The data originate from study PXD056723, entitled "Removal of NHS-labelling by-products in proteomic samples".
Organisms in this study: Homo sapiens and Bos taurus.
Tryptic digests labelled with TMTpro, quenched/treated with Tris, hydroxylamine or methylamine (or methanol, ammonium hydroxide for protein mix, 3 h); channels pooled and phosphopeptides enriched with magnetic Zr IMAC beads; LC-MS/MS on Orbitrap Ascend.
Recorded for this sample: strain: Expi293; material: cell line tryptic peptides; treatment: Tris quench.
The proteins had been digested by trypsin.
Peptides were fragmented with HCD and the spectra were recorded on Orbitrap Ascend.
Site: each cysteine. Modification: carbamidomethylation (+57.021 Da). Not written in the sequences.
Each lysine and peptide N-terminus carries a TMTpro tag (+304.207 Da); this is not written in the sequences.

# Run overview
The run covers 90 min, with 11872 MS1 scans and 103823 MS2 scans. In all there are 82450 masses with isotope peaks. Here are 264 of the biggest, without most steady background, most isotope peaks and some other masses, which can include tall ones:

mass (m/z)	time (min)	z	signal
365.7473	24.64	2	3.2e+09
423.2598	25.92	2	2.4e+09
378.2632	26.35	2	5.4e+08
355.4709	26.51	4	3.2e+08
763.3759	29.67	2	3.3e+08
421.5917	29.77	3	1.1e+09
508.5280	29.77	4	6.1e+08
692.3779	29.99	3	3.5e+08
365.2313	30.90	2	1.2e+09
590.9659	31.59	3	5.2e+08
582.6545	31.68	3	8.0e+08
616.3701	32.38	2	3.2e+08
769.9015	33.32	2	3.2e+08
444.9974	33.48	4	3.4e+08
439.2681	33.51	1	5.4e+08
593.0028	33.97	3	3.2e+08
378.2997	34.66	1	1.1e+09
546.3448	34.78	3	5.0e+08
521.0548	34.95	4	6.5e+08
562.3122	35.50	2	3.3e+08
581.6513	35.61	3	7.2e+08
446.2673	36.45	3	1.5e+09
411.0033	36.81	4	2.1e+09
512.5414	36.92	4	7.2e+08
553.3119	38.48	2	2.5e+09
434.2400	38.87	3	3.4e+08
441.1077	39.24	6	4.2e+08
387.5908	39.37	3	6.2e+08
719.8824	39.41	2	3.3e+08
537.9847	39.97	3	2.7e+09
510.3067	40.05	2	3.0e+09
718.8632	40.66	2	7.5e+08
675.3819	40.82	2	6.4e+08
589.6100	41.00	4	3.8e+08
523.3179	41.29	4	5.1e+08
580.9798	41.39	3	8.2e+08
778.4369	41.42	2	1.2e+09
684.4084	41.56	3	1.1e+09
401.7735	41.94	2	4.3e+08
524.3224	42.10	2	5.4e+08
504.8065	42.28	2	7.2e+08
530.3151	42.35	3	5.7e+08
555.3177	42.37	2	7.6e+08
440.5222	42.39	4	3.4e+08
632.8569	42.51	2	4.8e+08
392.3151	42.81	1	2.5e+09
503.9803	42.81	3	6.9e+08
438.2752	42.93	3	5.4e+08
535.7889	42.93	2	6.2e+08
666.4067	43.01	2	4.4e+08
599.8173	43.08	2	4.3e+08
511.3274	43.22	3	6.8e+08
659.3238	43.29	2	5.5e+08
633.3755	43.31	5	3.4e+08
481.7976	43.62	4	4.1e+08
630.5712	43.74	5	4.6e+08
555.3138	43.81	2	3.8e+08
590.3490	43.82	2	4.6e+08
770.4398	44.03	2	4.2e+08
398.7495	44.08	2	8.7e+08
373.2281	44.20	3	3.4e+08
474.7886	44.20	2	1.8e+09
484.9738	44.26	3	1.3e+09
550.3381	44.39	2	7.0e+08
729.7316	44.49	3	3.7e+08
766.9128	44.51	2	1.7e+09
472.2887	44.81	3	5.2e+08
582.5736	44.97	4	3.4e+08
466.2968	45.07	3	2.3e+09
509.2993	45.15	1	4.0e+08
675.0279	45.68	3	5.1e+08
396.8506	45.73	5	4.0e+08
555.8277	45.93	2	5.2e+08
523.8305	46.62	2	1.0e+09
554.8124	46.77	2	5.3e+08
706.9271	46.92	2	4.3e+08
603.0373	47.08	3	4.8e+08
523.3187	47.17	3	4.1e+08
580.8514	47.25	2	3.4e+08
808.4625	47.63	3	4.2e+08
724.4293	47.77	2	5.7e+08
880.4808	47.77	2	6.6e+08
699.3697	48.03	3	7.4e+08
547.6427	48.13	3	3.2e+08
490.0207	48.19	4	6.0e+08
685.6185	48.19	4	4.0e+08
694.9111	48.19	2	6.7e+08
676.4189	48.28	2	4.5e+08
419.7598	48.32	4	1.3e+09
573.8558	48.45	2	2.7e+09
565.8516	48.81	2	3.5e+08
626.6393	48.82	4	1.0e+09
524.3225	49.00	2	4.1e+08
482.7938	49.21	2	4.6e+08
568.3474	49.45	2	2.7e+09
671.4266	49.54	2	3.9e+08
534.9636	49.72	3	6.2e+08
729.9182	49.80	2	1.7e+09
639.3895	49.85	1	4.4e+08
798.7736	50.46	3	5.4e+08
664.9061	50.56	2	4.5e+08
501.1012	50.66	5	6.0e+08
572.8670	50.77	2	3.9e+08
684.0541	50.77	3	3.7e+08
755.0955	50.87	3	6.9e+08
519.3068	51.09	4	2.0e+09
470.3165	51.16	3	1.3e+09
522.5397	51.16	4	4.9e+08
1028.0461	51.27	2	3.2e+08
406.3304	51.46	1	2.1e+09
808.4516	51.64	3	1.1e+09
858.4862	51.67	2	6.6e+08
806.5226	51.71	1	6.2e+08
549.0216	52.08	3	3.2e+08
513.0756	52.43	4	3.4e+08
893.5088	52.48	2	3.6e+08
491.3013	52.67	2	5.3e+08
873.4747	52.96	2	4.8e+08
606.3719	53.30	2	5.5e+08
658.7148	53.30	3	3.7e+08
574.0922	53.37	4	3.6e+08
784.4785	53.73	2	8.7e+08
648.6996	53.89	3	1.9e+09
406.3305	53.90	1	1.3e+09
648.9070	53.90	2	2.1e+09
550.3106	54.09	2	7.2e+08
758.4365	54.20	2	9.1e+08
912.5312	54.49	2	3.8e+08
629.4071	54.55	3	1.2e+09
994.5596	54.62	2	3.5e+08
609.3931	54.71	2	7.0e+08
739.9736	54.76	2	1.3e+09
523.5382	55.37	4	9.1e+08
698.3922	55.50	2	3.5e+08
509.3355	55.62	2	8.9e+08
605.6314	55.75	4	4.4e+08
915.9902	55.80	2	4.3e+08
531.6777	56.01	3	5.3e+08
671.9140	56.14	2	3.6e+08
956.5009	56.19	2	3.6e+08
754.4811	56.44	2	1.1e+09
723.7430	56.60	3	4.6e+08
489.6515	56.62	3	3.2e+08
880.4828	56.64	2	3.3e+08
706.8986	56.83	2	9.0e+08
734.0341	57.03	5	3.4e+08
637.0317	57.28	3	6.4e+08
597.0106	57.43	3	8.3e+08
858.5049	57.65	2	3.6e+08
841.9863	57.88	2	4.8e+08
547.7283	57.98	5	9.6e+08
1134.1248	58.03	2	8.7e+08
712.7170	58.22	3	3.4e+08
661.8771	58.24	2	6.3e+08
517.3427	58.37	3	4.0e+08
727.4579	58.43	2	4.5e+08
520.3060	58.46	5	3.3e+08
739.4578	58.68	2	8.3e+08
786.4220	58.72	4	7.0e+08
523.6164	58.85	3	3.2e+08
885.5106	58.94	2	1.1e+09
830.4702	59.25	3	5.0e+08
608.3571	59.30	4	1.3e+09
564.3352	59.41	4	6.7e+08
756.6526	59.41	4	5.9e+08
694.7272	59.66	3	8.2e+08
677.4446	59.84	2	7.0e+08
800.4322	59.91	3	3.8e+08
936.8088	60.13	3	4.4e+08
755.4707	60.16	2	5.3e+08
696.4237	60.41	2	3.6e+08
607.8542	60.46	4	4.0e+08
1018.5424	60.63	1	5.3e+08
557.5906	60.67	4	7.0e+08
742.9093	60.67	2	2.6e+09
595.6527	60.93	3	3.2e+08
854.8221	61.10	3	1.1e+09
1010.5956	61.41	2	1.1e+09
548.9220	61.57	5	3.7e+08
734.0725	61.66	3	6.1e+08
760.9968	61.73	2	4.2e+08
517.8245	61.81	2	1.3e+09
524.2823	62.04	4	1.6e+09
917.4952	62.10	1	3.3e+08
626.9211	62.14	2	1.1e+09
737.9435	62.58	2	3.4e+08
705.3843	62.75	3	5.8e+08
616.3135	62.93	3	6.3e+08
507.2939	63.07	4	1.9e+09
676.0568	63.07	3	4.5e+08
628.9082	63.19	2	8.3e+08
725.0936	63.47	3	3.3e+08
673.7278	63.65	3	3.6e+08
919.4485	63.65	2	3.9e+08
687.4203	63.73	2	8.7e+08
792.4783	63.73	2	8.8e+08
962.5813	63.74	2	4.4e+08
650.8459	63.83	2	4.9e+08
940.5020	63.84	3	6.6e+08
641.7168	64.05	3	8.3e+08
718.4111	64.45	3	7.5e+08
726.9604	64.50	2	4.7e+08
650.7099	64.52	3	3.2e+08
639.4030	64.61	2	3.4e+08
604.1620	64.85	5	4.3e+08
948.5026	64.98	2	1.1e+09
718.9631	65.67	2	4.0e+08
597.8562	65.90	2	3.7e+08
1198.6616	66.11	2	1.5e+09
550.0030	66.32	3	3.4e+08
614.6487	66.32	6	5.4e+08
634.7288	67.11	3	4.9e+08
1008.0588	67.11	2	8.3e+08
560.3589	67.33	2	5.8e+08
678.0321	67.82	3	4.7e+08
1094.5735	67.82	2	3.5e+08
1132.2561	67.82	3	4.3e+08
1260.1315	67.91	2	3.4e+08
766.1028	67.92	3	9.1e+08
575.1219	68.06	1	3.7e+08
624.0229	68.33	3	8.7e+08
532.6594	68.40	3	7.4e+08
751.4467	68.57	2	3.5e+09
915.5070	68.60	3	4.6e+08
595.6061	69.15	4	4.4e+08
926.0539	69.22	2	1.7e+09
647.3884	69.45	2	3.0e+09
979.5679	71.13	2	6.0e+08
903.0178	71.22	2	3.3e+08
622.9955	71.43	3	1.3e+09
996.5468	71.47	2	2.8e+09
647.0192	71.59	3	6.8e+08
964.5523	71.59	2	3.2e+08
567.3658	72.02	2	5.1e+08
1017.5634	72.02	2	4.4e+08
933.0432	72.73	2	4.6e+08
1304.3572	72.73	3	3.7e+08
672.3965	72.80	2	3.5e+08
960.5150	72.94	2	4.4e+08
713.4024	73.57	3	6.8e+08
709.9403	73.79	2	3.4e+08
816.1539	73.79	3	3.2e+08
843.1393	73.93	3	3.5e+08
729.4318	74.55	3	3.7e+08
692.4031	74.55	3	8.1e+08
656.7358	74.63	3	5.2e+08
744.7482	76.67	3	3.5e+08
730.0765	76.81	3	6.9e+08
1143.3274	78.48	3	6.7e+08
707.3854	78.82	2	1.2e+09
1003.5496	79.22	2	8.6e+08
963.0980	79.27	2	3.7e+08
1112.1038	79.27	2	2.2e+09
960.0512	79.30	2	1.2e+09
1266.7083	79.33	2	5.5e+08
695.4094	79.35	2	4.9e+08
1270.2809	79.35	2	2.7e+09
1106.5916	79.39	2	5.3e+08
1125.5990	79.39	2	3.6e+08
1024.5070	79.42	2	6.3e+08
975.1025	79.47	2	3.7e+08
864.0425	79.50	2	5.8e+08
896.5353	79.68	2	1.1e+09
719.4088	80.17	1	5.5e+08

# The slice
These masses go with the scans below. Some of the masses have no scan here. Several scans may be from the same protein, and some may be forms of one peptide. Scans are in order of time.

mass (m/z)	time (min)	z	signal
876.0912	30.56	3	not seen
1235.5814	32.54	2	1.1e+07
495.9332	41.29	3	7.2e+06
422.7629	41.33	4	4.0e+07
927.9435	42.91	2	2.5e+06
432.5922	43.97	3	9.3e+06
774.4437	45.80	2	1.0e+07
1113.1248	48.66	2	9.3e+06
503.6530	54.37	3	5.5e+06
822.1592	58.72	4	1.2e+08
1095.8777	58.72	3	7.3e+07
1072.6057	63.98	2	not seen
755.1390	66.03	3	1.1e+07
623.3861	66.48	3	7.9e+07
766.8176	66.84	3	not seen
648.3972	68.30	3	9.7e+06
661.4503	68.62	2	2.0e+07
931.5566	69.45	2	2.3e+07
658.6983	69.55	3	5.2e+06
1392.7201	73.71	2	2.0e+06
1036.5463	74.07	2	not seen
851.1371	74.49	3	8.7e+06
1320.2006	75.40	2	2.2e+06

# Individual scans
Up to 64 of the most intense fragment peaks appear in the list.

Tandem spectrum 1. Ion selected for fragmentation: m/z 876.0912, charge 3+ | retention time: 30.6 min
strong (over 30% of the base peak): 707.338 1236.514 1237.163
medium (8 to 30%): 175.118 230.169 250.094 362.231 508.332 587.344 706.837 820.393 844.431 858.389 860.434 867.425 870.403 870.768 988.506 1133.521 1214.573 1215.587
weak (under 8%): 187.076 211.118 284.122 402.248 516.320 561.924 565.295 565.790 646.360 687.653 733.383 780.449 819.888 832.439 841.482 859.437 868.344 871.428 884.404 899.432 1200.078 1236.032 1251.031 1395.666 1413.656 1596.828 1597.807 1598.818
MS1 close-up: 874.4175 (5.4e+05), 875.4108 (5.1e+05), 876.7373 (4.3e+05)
Potential peptides: {"GPGASGEQPEPGEAAAGGAAEEARR": 0.90}
Peak annotations: 175.118 y1, 284.122 int EPG, 362.231 b1, 402.248 y3, 516.320 b3, 565.295 y12^2+, 587.344 b4, 706.837 y15^2+, 707.338 y15^2+ isotope, 819.888 y17^2+, 820.393 y17^2+ isotope, 832.439 a7, 859.437 y8, 860.434 b7, 870.403 precursor-NH3^3+, 899.432 y9-NH3, 988.506 b8, 1214.573 b10, 1215.587 b10 isotope, 1395.666 y15-NH3

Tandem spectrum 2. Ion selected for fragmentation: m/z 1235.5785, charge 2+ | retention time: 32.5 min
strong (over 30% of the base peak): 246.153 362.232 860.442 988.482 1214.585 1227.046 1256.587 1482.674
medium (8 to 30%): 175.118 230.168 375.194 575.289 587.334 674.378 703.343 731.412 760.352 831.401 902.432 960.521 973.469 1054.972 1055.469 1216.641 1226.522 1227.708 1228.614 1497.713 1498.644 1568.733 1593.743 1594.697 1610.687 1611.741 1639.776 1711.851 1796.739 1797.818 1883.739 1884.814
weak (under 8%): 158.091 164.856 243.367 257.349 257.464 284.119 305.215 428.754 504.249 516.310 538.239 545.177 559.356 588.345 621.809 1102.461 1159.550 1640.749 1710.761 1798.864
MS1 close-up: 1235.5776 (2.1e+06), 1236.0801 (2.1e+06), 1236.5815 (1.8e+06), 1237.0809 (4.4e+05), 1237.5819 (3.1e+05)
Compared with scan 1, this peptide measures about 156.11 Da lighter. Shared peaks include that scan's b1, b3, b7, b10 and y1. Shifted by that mass: that scan's y8 to 703.343 (y7 here).
Potential peptides: {"GPGASGEQPEPGEAAAGGAAEEAR": 0.99}
Peak annotations: 158.091 y1-NH3, 175.118 y1, 246.153 y2, 305.215 tag ion, 362.232 b1, 375.194 y3, 504.249 y4, 516.310 b3, 575.289 y5, 674.378 b5, 703.343 y7, 731.412 b6, 760.352 y8, 831.401 y9, 860.442 b7, 902.432 y10, 973.469 y11, 1054.972 y23^2+, 1055.469 y23^2+ isotope, 1159.550 y13, 1214.585 b10, 1256.587 y14, 1482.674 y16, 1497.713 b13, 1568.733 b14, 1593.743 y17-NH3, 1639.776 b15

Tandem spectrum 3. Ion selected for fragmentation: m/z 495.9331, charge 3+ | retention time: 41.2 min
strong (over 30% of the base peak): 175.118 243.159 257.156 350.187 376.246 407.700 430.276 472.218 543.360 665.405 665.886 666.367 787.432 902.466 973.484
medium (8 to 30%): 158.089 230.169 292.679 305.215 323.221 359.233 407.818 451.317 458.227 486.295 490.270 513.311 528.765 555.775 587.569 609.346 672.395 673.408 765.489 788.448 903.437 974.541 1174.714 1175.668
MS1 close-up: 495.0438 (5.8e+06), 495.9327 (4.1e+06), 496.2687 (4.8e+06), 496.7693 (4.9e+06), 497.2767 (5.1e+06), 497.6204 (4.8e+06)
Potential peptides: {"AHADDELAALR": 0.99}
Peak annotations: 158.089 y1-NH3, 175.118 y1, 257.156 b2^2+, 292.679 b3^2+, 350.187 b4^2+, 359.233 y3, 376.246 b1, 407.700 b5^2+, 430.276 y4, 472.218 b6^2+, 490.270 precursor-NH3^3+, 513.311 b2, 528.765 b7^2+, 543.360 y5, 555.775 y10^2+, 672.395 y6, 787.432 y7, 902.466 y8, 973.484 y9

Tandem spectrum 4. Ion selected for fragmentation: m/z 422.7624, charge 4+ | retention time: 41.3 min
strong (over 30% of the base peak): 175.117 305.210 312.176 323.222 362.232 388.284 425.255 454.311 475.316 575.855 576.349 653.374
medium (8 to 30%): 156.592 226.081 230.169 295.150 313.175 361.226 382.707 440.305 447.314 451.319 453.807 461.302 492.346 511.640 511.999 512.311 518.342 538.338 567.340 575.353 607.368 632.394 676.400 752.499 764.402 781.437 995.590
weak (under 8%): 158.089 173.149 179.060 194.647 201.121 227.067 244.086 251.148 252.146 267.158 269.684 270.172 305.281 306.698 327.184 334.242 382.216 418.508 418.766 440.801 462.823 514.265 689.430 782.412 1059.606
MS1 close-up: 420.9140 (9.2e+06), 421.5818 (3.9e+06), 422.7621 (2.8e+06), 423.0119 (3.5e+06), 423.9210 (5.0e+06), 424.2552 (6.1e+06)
Potential peptides: {"GIKQDLIHR": 0.99}
Peak annotations: 156.592 y2^2+, 158.089 y1-NH3, 175.117 y1, 251.148 int IH, 295.150 y2-NH3, 305.210 tag ion, 312.176 y2, 327.184 y5^2+, 334.242 a1, 362.232 b1, 382.216 y6-H2O^2+, 382.707 y6-NH3^2+, 418.508 precursor-NH3^4+, 425.255 y3, 447.314 a2, 454.311 b3^2+, 475.316 b2, 518.342 b4^2+, 538.338 y4, 567.340 b5-NH3^2+, 575.855 b5^2+, 607.368 y7^2+, 632.394 b6^2+, 653.374 y5, 764.402 y6-NH3, 781.437 y6

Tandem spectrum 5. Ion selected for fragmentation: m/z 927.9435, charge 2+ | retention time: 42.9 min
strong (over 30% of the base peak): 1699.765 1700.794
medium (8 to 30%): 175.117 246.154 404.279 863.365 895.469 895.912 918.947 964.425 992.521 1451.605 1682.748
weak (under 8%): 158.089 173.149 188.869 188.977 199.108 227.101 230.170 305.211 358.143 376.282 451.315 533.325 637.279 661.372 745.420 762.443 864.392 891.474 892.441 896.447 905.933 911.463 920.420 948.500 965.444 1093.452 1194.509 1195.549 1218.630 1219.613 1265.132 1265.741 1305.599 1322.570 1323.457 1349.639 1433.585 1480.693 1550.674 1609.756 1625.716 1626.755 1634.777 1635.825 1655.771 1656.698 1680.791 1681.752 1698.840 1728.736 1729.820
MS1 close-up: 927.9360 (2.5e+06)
Potential peptides: {"VEQTETPEMMEAR": 0.99}
Peak annotations: 158.089 y1-NH3, 175.117 y1, 246.154 y2, 305.211 tag ion, 358.143 int PEM, 376.282 a1, 404.279 b1, 533.325 b2, 637.279 y5, 661.372 b3, 745.420 b4-NH3, 762.443 b4, 863.365 y7, 891.474 b5, 918.947 precursor-H2O^2+, 964.425 y8, 992.521 b6, 1093.452 y9, 1194.509 y10, 1218.630 b8, 1322.570 y11, 1349.639 b9, 1433.585 y12-H2O, 1451.605 y12, 1480.693 b10, 1609.756 b11, 1680.791 b12

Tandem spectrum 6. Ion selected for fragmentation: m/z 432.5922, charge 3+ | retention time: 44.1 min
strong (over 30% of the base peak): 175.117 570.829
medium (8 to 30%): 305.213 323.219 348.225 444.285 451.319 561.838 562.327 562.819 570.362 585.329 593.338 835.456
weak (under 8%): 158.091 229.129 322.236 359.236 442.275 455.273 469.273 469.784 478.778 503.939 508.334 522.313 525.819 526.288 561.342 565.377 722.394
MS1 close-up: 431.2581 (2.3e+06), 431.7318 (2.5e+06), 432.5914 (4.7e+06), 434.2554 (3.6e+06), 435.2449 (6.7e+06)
Potential peptides: {"RLEAYLAR": 0.99}
Peak annotations: 158.091 y1-NH3, 175.117 y1, 229.129 y2-NH3, 305.213 tag ion, 359.236 y3, 469.273 b5^2+, 522.313 y4, 525.819 b6^2+, 561.342 b7^2+, 561.838 b7^2+ isotope, 593.338 y5, 722.394 y6, 835.456 y7

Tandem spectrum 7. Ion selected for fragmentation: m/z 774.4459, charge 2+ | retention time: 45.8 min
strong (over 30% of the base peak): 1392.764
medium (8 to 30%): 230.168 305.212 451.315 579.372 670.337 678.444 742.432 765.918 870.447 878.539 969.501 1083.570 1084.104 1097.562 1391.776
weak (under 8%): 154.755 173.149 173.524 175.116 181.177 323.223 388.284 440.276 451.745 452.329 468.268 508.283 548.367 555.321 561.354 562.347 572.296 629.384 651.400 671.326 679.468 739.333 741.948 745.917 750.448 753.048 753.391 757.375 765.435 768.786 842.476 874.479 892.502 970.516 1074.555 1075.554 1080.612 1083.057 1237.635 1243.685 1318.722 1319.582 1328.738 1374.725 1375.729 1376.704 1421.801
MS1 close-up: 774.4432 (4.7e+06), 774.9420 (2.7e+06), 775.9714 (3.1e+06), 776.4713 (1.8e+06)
Potential peptides: {"YSDSLVQK": 0.99}
Peak annotations: 305.212 tag ion, 440.276 a1, 451.315 y1, 468.268 b1, 562.347 y2-NH3, 579.372 y2, 670.337 b3, 678.444 y3, 757.375 b4, 765.435 precursor-H2O^2+, 765.918 precursor-NH3^2+, 870.447 b5, 878.539 y5, 969.501 b6, 1080.612 y7, 1097.562 b7

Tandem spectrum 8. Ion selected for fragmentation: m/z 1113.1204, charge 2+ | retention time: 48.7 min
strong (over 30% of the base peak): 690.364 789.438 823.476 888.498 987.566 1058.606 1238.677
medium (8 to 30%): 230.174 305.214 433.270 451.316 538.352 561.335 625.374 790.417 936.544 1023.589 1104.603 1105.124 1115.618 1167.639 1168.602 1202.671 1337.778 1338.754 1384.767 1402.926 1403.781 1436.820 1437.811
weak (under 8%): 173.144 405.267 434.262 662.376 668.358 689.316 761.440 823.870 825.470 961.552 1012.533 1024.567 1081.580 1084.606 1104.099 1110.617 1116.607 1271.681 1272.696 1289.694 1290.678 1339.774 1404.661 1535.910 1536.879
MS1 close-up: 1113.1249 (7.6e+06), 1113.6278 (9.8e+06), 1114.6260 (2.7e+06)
Potential peptides: {"QQEVVVAGSSLPTSSK": 0.99}
Peak annotations: 305.214 tag ion, 405.267 a1, 433.270 b1, 451.316 y1, 538.352 y2, 561.335 b2, 625.374 y3, 662.376 a3, 690.364 b3, 761.440 a4, 789.438 b4, 823.476 y5, 888.498 b5, 936.544 y6, 987.566 b6, 1023.589 y7, 1058.606 b7, 1104.099 precursor-H2O^2+, 1104.603 precursor-NH3^2+, 1110.617 y8, 1115.618 b8, 1167.639 y9, 1202.671 b9, 1238.677 y10, 1271.681 b10-H2O, 1272.696 b10-NH3, 1289.694 b10, 1337.778 y11, 1384.767 b11-H2O, 1436.820 y12, 1535.910 y13

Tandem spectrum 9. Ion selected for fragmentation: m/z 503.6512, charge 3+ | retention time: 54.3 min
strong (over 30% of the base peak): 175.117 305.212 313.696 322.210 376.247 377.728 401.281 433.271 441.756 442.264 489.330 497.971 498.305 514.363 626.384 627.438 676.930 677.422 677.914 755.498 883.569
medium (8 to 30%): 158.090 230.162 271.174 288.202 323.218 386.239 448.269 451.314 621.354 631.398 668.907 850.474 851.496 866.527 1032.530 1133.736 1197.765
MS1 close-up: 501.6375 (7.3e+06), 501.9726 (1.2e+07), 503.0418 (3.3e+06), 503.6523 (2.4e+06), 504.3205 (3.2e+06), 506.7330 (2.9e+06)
Potential peptides: {"AIHQQILLLR": 0.99}
Peak annotations: 158.090 y1-NH3, 175.117 y1, 271.174 y2-NH3, 288.202 y2, 305.212 tag ion, 313.696 b3^2+, 376.247 b1, 377.728 b4^2+, 401.281 y3, 441.756 b5^2+, 489.330 b2, 497.971 precursor-NH3^3+, 498.305 b6^2+, 514.363 y4, 626.384 b3, 627.438 y5, 755.498 y6, 866.527 y7-NH3, 883.569 y7, 1133.736 y9

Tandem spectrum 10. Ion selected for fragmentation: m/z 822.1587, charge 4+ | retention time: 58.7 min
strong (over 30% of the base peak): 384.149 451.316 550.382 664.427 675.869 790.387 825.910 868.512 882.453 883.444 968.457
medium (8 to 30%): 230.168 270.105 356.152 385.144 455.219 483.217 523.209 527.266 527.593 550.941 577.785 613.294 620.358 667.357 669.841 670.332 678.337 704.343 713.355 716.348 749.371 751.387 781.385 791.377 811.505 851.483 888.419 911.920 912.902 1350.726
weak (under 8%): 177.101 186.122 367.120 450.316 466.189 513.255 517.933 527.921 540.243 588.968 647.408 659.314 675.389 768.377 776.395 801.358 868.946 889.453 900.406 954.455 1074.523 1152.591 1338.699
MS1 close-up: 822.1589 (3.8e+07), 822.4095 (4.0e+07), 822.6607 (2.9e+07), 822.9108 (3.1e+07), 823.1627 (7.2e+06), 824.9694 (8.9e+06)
Potential peptides: {"LMYEHNLQRTACNMTYGSFGGVK": 0.90}
Peak annotations: 451.316 y1, 550.382 y2, 647.408 y4-NH3, 664.427 y4, 667.357 b8^2+, 675.869 y10^2+, 811.505 y5, 968.457 y15-NH3^2+, 1074.523 b6-H2O, 1350.726 y10

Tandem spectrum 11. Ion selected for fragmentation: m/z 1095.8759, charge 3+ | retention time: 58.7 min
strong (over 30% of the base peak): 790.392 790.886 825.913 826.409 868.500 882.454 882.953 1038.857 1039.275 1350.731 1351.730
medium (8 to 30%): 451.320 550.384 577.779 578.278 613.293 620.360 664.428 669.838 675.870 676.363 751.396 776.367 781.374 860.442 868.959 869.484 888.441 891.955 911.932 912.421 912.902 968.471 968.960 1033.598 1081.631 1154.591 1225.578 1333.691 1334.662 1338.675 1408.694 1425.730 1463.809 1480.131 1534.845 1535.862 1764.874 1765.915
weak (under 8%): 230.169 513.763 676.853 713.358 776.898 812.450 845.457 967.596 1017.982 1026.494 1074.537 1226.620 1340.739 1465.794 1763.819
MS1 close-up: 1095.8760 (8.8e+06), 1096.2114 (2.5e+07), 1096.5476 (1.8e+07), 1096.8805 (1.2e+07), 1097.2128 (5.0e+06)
Same neutral mass as scan 10, at another charge and at about the same time. Shared peaks include that scan's y1, y2, y4 and y10.
Potential peptides: {"LMYEHNLQRTACNMTYGSFGGVK": 0.90}
Peak annotations: 451.320 y1, 550.384 y2, 664.428 y4, 968.471 b13^2+, 1074.537 b6-H2O, 1154.591 y18^2+, 1333.691 b8, 1350.731 y10, 1351.730 y10 isotope

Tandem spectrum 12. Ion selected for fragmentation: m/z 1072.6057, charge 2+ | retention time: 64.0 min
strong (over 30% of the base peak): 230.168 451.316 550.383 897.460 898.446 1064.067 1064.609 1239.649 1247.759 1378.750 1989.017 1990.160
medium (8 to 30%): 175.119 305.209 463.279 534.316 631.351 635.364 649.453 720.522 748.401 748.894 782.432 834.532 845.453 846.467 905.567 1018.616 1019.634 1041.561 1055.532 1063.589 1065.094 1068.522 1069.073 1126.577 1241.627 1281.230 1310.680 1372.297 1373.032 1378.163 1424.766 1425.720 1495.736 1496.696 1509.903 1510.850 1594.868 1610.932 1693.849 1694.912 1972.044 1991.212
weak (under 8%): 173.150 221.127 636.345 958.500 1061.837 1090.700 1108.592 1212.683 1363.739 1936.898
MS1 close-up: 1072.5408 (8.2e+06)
Potential peptides: {"GTATFDGTAIANAVVK": 0.99}
Peak annotations: 451.316 y1, 463.279 b2, 534.316 b3, 550.383 y2, 635.364 b4, 649.453 y3, 782.432 b5, 834.532 y5, 897.460 b6, 905.567 y6, 1055.532 b8, 1063.589 precursor-H2O^2+, 1126.577 b9, 1239.649 b10, 1247.759 y10, 1310.680 b11

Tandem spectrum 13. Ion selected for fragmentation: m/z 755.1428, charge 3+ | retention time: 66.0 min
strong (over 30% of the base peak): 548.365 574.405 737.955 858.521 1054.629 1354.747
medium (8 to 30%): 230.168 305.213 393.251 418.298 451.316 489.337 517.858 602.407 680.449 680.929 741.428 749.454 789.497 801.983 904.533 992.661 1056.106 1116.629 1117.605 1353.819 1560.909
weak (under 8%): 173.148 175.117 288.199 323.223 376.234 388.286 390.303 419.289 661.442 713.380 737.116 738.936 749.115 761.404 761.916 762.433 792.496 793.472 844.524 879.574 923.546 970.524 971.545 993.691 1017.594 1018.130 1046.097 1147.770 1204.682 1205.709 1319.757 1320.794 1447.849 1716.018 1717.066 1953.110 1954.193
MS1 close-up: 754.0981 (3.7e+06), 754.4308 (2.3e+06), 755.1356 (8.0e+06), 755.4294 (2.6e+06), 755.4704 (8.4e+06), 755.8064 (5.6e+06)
Potential peptides: {"LAIKLPDDQIPK": 0.99}
Peak annotations: 305.213 tag ion, 390.303 a1, 418.298 b1, 451.316 y1, 489.337 b2, 517.858 b4^2+, 548.365 y2, 574.405 b5^2+, 602.407 b3, 661.442 y3, 680.449 b7^2+, 737.955 b8^2+, 749.454 precursor-NH3^3+, 789.497 y4, 793.472 b9-NH3^2+, 801.983 b9^2+, 858.521 b10^2+, 904.533 y5, 923.546 y11^2+, 1116.629 y7, 1716.018 b10

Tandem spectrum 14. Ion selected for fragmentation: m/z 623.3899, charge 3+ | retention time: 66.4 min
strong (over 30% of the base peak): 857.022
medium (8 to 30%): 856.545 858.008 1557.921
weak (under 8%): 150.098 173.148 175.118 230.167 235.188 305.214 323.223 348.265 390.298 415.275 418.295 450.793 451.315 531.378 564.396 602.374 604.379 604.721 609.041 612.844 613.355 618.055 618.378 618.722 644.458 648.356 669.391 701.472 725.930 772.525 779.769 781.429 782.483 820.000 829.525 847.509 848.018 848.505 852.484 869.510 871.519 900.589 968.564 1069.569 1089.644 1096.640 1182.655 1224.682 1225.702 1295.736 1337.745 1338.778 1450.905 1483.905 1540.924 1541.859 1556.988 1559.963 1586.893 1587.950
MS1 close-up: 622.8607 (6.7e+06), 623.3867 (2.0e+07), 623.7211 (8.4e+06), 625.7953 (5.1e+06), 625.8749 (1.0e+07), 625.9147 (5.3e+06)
Potential peptides: {"LLLQAIQGFEK": 0.45, "anything else": 0.55}
Peak annotations: 305.214 tag ion, 390.298 a1, 418.295 b1, 451.315 y1, 531.378 b2, 612.844 y8^2+, 644.458 b3, 669.391 y9^2+, 725.930 y10^2+, 772.525 b4, 1096.640 y7, 1224.682 y8, 1337.745 y9

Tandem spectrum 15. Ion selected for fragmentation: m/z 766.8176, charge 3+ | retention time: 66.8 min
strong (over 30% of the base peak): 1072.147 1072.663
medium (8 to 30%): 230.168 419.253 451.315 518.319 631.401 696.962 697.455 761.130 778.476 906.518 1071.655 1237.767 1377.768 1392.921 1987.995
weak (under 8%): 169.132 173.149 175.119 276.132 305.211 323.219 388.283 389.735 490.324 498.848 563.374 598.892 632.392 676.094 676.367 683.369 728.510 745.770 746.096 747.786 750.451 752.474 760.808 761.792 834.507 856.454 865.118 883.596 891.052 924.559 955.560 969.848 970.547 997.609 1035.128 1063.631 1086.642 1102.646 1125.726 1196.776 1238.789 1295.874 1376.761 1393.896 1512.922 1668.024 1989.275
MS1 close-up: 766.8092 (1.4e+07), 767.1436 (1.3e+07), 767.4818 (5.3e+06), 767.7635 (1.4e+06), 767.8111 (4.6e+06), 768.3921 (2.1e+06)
Potential peptides: {"NVIFQPVAELKK": 0.90}
Peak annotations: 305.211 tag ion, 419.253 b1, 451.315 y1, 490.324 a2, 498.848 y3^2+, 518.319 b2, 563.374 y4^2+, 598.892 y5^2+, 631.401 b3, 696.962 y7^2+, 752.474 y8-NH3^2+, 760.808 precursor-H2O^3+, 761.130 precursor-NH3^3+, 778.476 b4, 834.507 y9^2+, 891.052 y10^2+, 906.518 b5, 924.559 b11^2+, 1102.646 b7, 1125.726 y4, 1196.776 y5, 1295.874 y6, 1392.921 y7, 1668.024 y9

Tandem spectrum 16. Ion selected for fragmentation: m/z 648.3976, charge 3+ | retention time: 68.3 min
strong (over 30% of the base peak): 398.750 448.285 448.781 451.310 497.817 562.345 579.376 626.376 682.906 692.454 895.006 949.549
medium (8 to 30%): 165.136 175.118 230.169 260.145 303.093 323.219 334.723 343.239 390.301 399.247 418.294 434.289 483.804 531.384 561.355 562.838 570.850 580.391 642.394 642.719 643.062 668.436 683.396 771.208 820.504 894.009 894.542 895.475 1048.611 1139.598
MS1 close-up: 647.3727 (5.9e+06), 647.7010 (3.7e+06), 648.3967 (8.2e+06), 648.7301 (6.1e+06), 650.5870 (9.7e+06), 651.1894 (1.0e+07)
Potential peptides: {"LLHQVVEQLQK": 0.99}
Peak annotations: 334.723 b3^2+, 390.301 a1, 398.750 b4^2+, 418.294 b1, 434.289 y1-NH3, 448.285 b5^2+, 451.310 y1, 497.817 b6^2+, 531.384 b2, 562.345 b7^2+, 579.376 y2, 626.376 b8^2+, 642.394 precursor-H2O^3+, 642.719 precursor-NH3^3+, 668.436 b3, 682.906 b9^2+, 692.454 y3, 820.504 y4, 949.549 y5, 1048.611 y6

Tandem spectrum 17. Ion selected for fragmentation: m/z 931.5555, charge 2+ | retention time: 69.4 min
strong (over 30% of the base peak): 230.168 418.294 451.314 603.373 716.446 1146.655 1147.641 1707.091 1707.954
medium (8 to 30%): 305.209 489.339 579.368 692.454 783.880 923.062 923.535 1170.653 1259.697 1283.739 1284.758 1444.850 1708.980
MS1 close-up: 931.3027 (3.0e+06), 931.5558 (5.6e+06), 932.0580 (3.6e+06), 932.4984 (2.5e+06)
Potential peptides: {"LANLPEEVIQK": 0.99}
Peak annotations: 305.209 tag ion, 418.294 b1, 451.314 y1, 579.368 y2, 603.373 b3, 692.454 y3, 716.446 b4, 1146.655 y7, 1170.653 b8, 1283.739 b9

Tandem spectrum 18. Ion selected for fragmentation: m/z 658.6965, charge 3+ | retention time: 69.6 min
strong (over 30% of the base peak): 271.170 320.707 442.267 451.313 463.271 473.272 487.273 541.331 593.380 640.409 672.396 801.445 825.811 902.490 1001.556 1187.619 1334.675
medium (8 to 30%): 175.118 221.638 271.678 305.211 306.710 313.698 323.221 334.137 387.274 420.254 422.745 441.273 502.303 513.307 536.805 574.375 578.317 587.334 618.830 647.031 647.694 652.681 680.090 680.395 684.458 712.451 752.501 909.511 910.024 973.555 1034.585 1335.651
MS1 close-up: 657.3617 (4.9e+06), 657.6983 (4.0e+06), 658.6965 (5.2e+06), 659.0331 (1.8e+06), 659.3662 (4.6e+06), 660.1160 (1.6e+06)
Potential peptides: {"HVVFGEVTEGLDVLR": 0.99}
Peak annotations: 175.118 y1, 221.638 b1^2+, 271.170 b2^2+, 305.211 tag ion, 320.707 b3^2+, 334.137 int FGE, 387.274 y3, 422.745 b5^2+, 442.267 b1, 487.273 b6^2+, 502.303 y4, 536.805 b7^2+, 541.331 b2, 578.317 b8-H2O^2+, 587.334 b8^2+, 640.409 b3, 672.396 y6, 801.445 y7, 902.490 y8, 973.555 b6, 1001.556 y9, 1187.619 y11, 1334.675 y12

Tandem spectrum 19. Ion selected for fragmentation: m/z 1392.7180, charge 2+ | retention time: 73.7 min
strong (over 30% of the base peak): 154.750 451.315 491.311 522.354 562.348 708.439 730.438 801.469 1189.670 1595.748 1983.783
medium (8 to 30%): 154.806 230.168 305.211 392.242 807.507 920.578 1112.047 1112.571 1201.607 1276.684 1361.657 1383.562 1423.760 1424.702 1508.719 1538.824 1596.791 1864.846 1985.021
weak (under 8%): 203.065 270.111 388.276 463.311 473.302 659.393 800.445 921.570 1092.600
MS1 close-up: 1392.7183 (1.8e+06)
Potential peptides: {"SVAPAAPTSCDFSPGDLVWAK": 0.99}
Peak annotations: 305.211 tag ion, 392.242 b1, 451.315 y1, 463.311 a2, 473.302 b2-H2O, 491.311 b2, 522.354 y2, 562.348 b3, 659.393 b4, 708.439 y3, 730.438 b5, 801.469 b6, 807.507 y4, 920.578 y5, 1112.047 y18^2+, 1189.670 y8, 1361.657 b11, 1423.760 y10, 1508.719 b12, 1538.824 y11, 1595.748 b13, 1864.846 b16

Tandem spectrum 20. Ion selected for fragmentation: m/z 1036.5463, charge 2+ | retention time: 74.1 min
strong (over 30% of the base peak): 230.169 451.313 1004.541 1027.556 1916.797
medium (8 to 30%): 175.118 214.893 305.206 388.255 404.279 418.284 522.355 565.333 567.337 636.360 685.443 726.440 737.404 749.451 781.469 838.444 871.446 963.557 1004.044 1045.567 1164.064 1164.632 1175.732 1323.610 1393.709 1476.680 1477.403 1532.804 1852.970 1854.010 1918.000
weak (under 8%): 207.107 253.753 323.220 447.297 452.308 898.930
Potential peptides: {"M[Oxidation]LAIYDGFDGFAK": 0.99}
Peak annotations: 451.313 y1, 522.355 y2, 565.333 b2, 636.360 b3, 726.440 y4, 749.451 b4, 1027.556 b6, 1045.567 y7

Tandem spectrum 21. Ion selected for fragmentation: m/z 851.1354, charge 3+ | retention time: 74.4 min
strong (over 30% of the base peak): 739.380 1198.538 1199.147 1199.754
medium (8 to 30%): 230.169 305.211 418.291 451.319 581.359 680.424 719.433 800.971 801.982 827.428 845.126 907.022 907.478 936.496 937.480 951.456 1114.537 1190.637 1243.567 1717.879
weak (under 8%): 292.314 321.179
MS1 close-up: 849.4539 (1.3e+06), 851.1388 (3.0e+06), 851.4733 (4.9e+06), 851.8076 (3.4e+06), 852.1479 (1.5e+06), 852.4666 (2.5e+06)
Potential peptides: {"LYVPVKEYPDFNFVGR": 0.90}
Peak annotations: 305.211 tag ion, 418.291 b1, 581.359 b2, 680.424 b3, 719.433 b7^2+, 739.380 y6, 800.971 b8^2+, 845.126 precursor-H2O^3+, 907.022 b10^2+, 936.496 y13^2+, 951.456 y8, 1114.537 y9, 1243.567 y10

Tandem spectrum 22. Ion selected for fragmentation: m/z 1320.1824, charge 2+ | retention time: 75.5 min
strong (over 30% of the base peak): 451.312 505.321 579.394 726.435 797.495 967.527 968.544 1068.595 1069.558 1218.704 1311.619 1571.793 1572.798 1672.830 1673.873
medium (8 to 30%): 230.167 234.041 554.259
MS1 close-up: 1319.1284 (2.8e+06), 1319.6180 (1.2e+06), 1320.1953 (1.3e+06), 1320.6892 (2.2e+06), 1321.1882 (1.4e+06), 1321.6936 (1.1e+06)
Potential peptides: {"SIFSLDTPEQYQEAFQK": 0.90}
Peak annotations: 451.312 y1, 505.321 b2, 726.435 y3, 967.527 b6, 1068.595 b7, 1571.793 y10, 1572.798 y10 isotope, 1672.830 y11

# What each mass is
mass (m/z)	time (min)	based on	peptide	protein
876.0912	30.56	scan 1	GPGASGEQPEPGEAAAGGAAEEARR	ACBD3
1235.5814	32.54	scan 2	GPGASGEQPEPGEAAAGGAAEEAR	ACBD3
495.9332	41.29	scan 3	AHADDELAALR	NES
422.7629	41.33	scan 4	GIKQDLIHR	SARNP
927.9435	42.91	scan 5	VEQTETPEMMEAR	MSH6
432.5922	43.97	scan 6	RLEAYLAR	NES
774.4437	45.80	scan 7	YSDSLVQK	MSH6
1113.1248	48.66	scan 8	QQEVVVAGSSLPTSSK	ACBD3
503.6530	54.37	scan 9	AIHQQILLLR	TBC1D4
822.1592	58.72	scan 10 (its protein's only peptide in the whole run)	LMYEHNLQRTACNMTYGSFGGVK	BBS9 (rests on one peptide)
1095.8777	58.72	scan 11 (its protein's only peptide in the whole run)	LMYEHNLQRTACNMTYGSFGGVK	BBS9 (rests on one peptide)
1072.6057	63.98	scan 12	GTATFDGTAIANAVVK	MSH6
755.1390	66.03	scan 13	LAIKLPDDQIPK	PFKP
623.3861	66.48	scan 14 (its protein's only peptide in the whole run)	LLLQAIQGFEK (only a guess)	IKBKB, if the peptide is right (rests on one peptide)
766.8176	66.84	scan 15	NVIFQPVAELKK	PFKP
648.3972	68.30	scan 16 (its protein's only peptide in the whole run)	LLHQVVEQLQK	POLB (rests on one peptide)
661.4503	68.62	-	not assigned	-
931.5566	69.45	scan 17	LANLPEEVIQK	MSH6
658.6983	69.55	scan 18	HVVFGEVTEGLDVLR	PPIE
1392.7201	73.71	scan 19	SVAPAAPTSCDFSPGDLVWAK	MSH6
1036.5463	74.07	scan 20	M[Oxidation]LAIYDGFDGFAK	PFKP
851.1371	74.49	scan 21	LYVPVKEYPDFNFVGR	QKI
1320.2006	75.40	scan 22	SIFSLDTPEQYQEAFQK	GEMIN5

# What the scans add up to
- Scans 1, 2 and 8: 3 peptides of Golgi resident protein GCP60 (ACBD3, Q9H3P7). These scans cover residues 50-74 and 307-322 of its 528 residues.
- Scans 3 and 6: 2 peptides of Nestin (NES, P48681). These scans cover residues 18-25 and 54-64 of its 1621 residues.
- Scans 5, 7, 12, 17 and 19: 5 peptides of DNA mismatch repair protein Msh6 (MSH6, P52701). These scans cover residues 79-99, 469-476, 483-495, 1218-1233 and 1305-1315 of its 1360 residues.
- Scans 13, 15 and 20: 3 peptides of ATP-dependent 6-phosphofructokinase, platelet type (PFKP, Q01813). These scans cover residues 397-408, 443-455 and 726-737 of its 784 residues.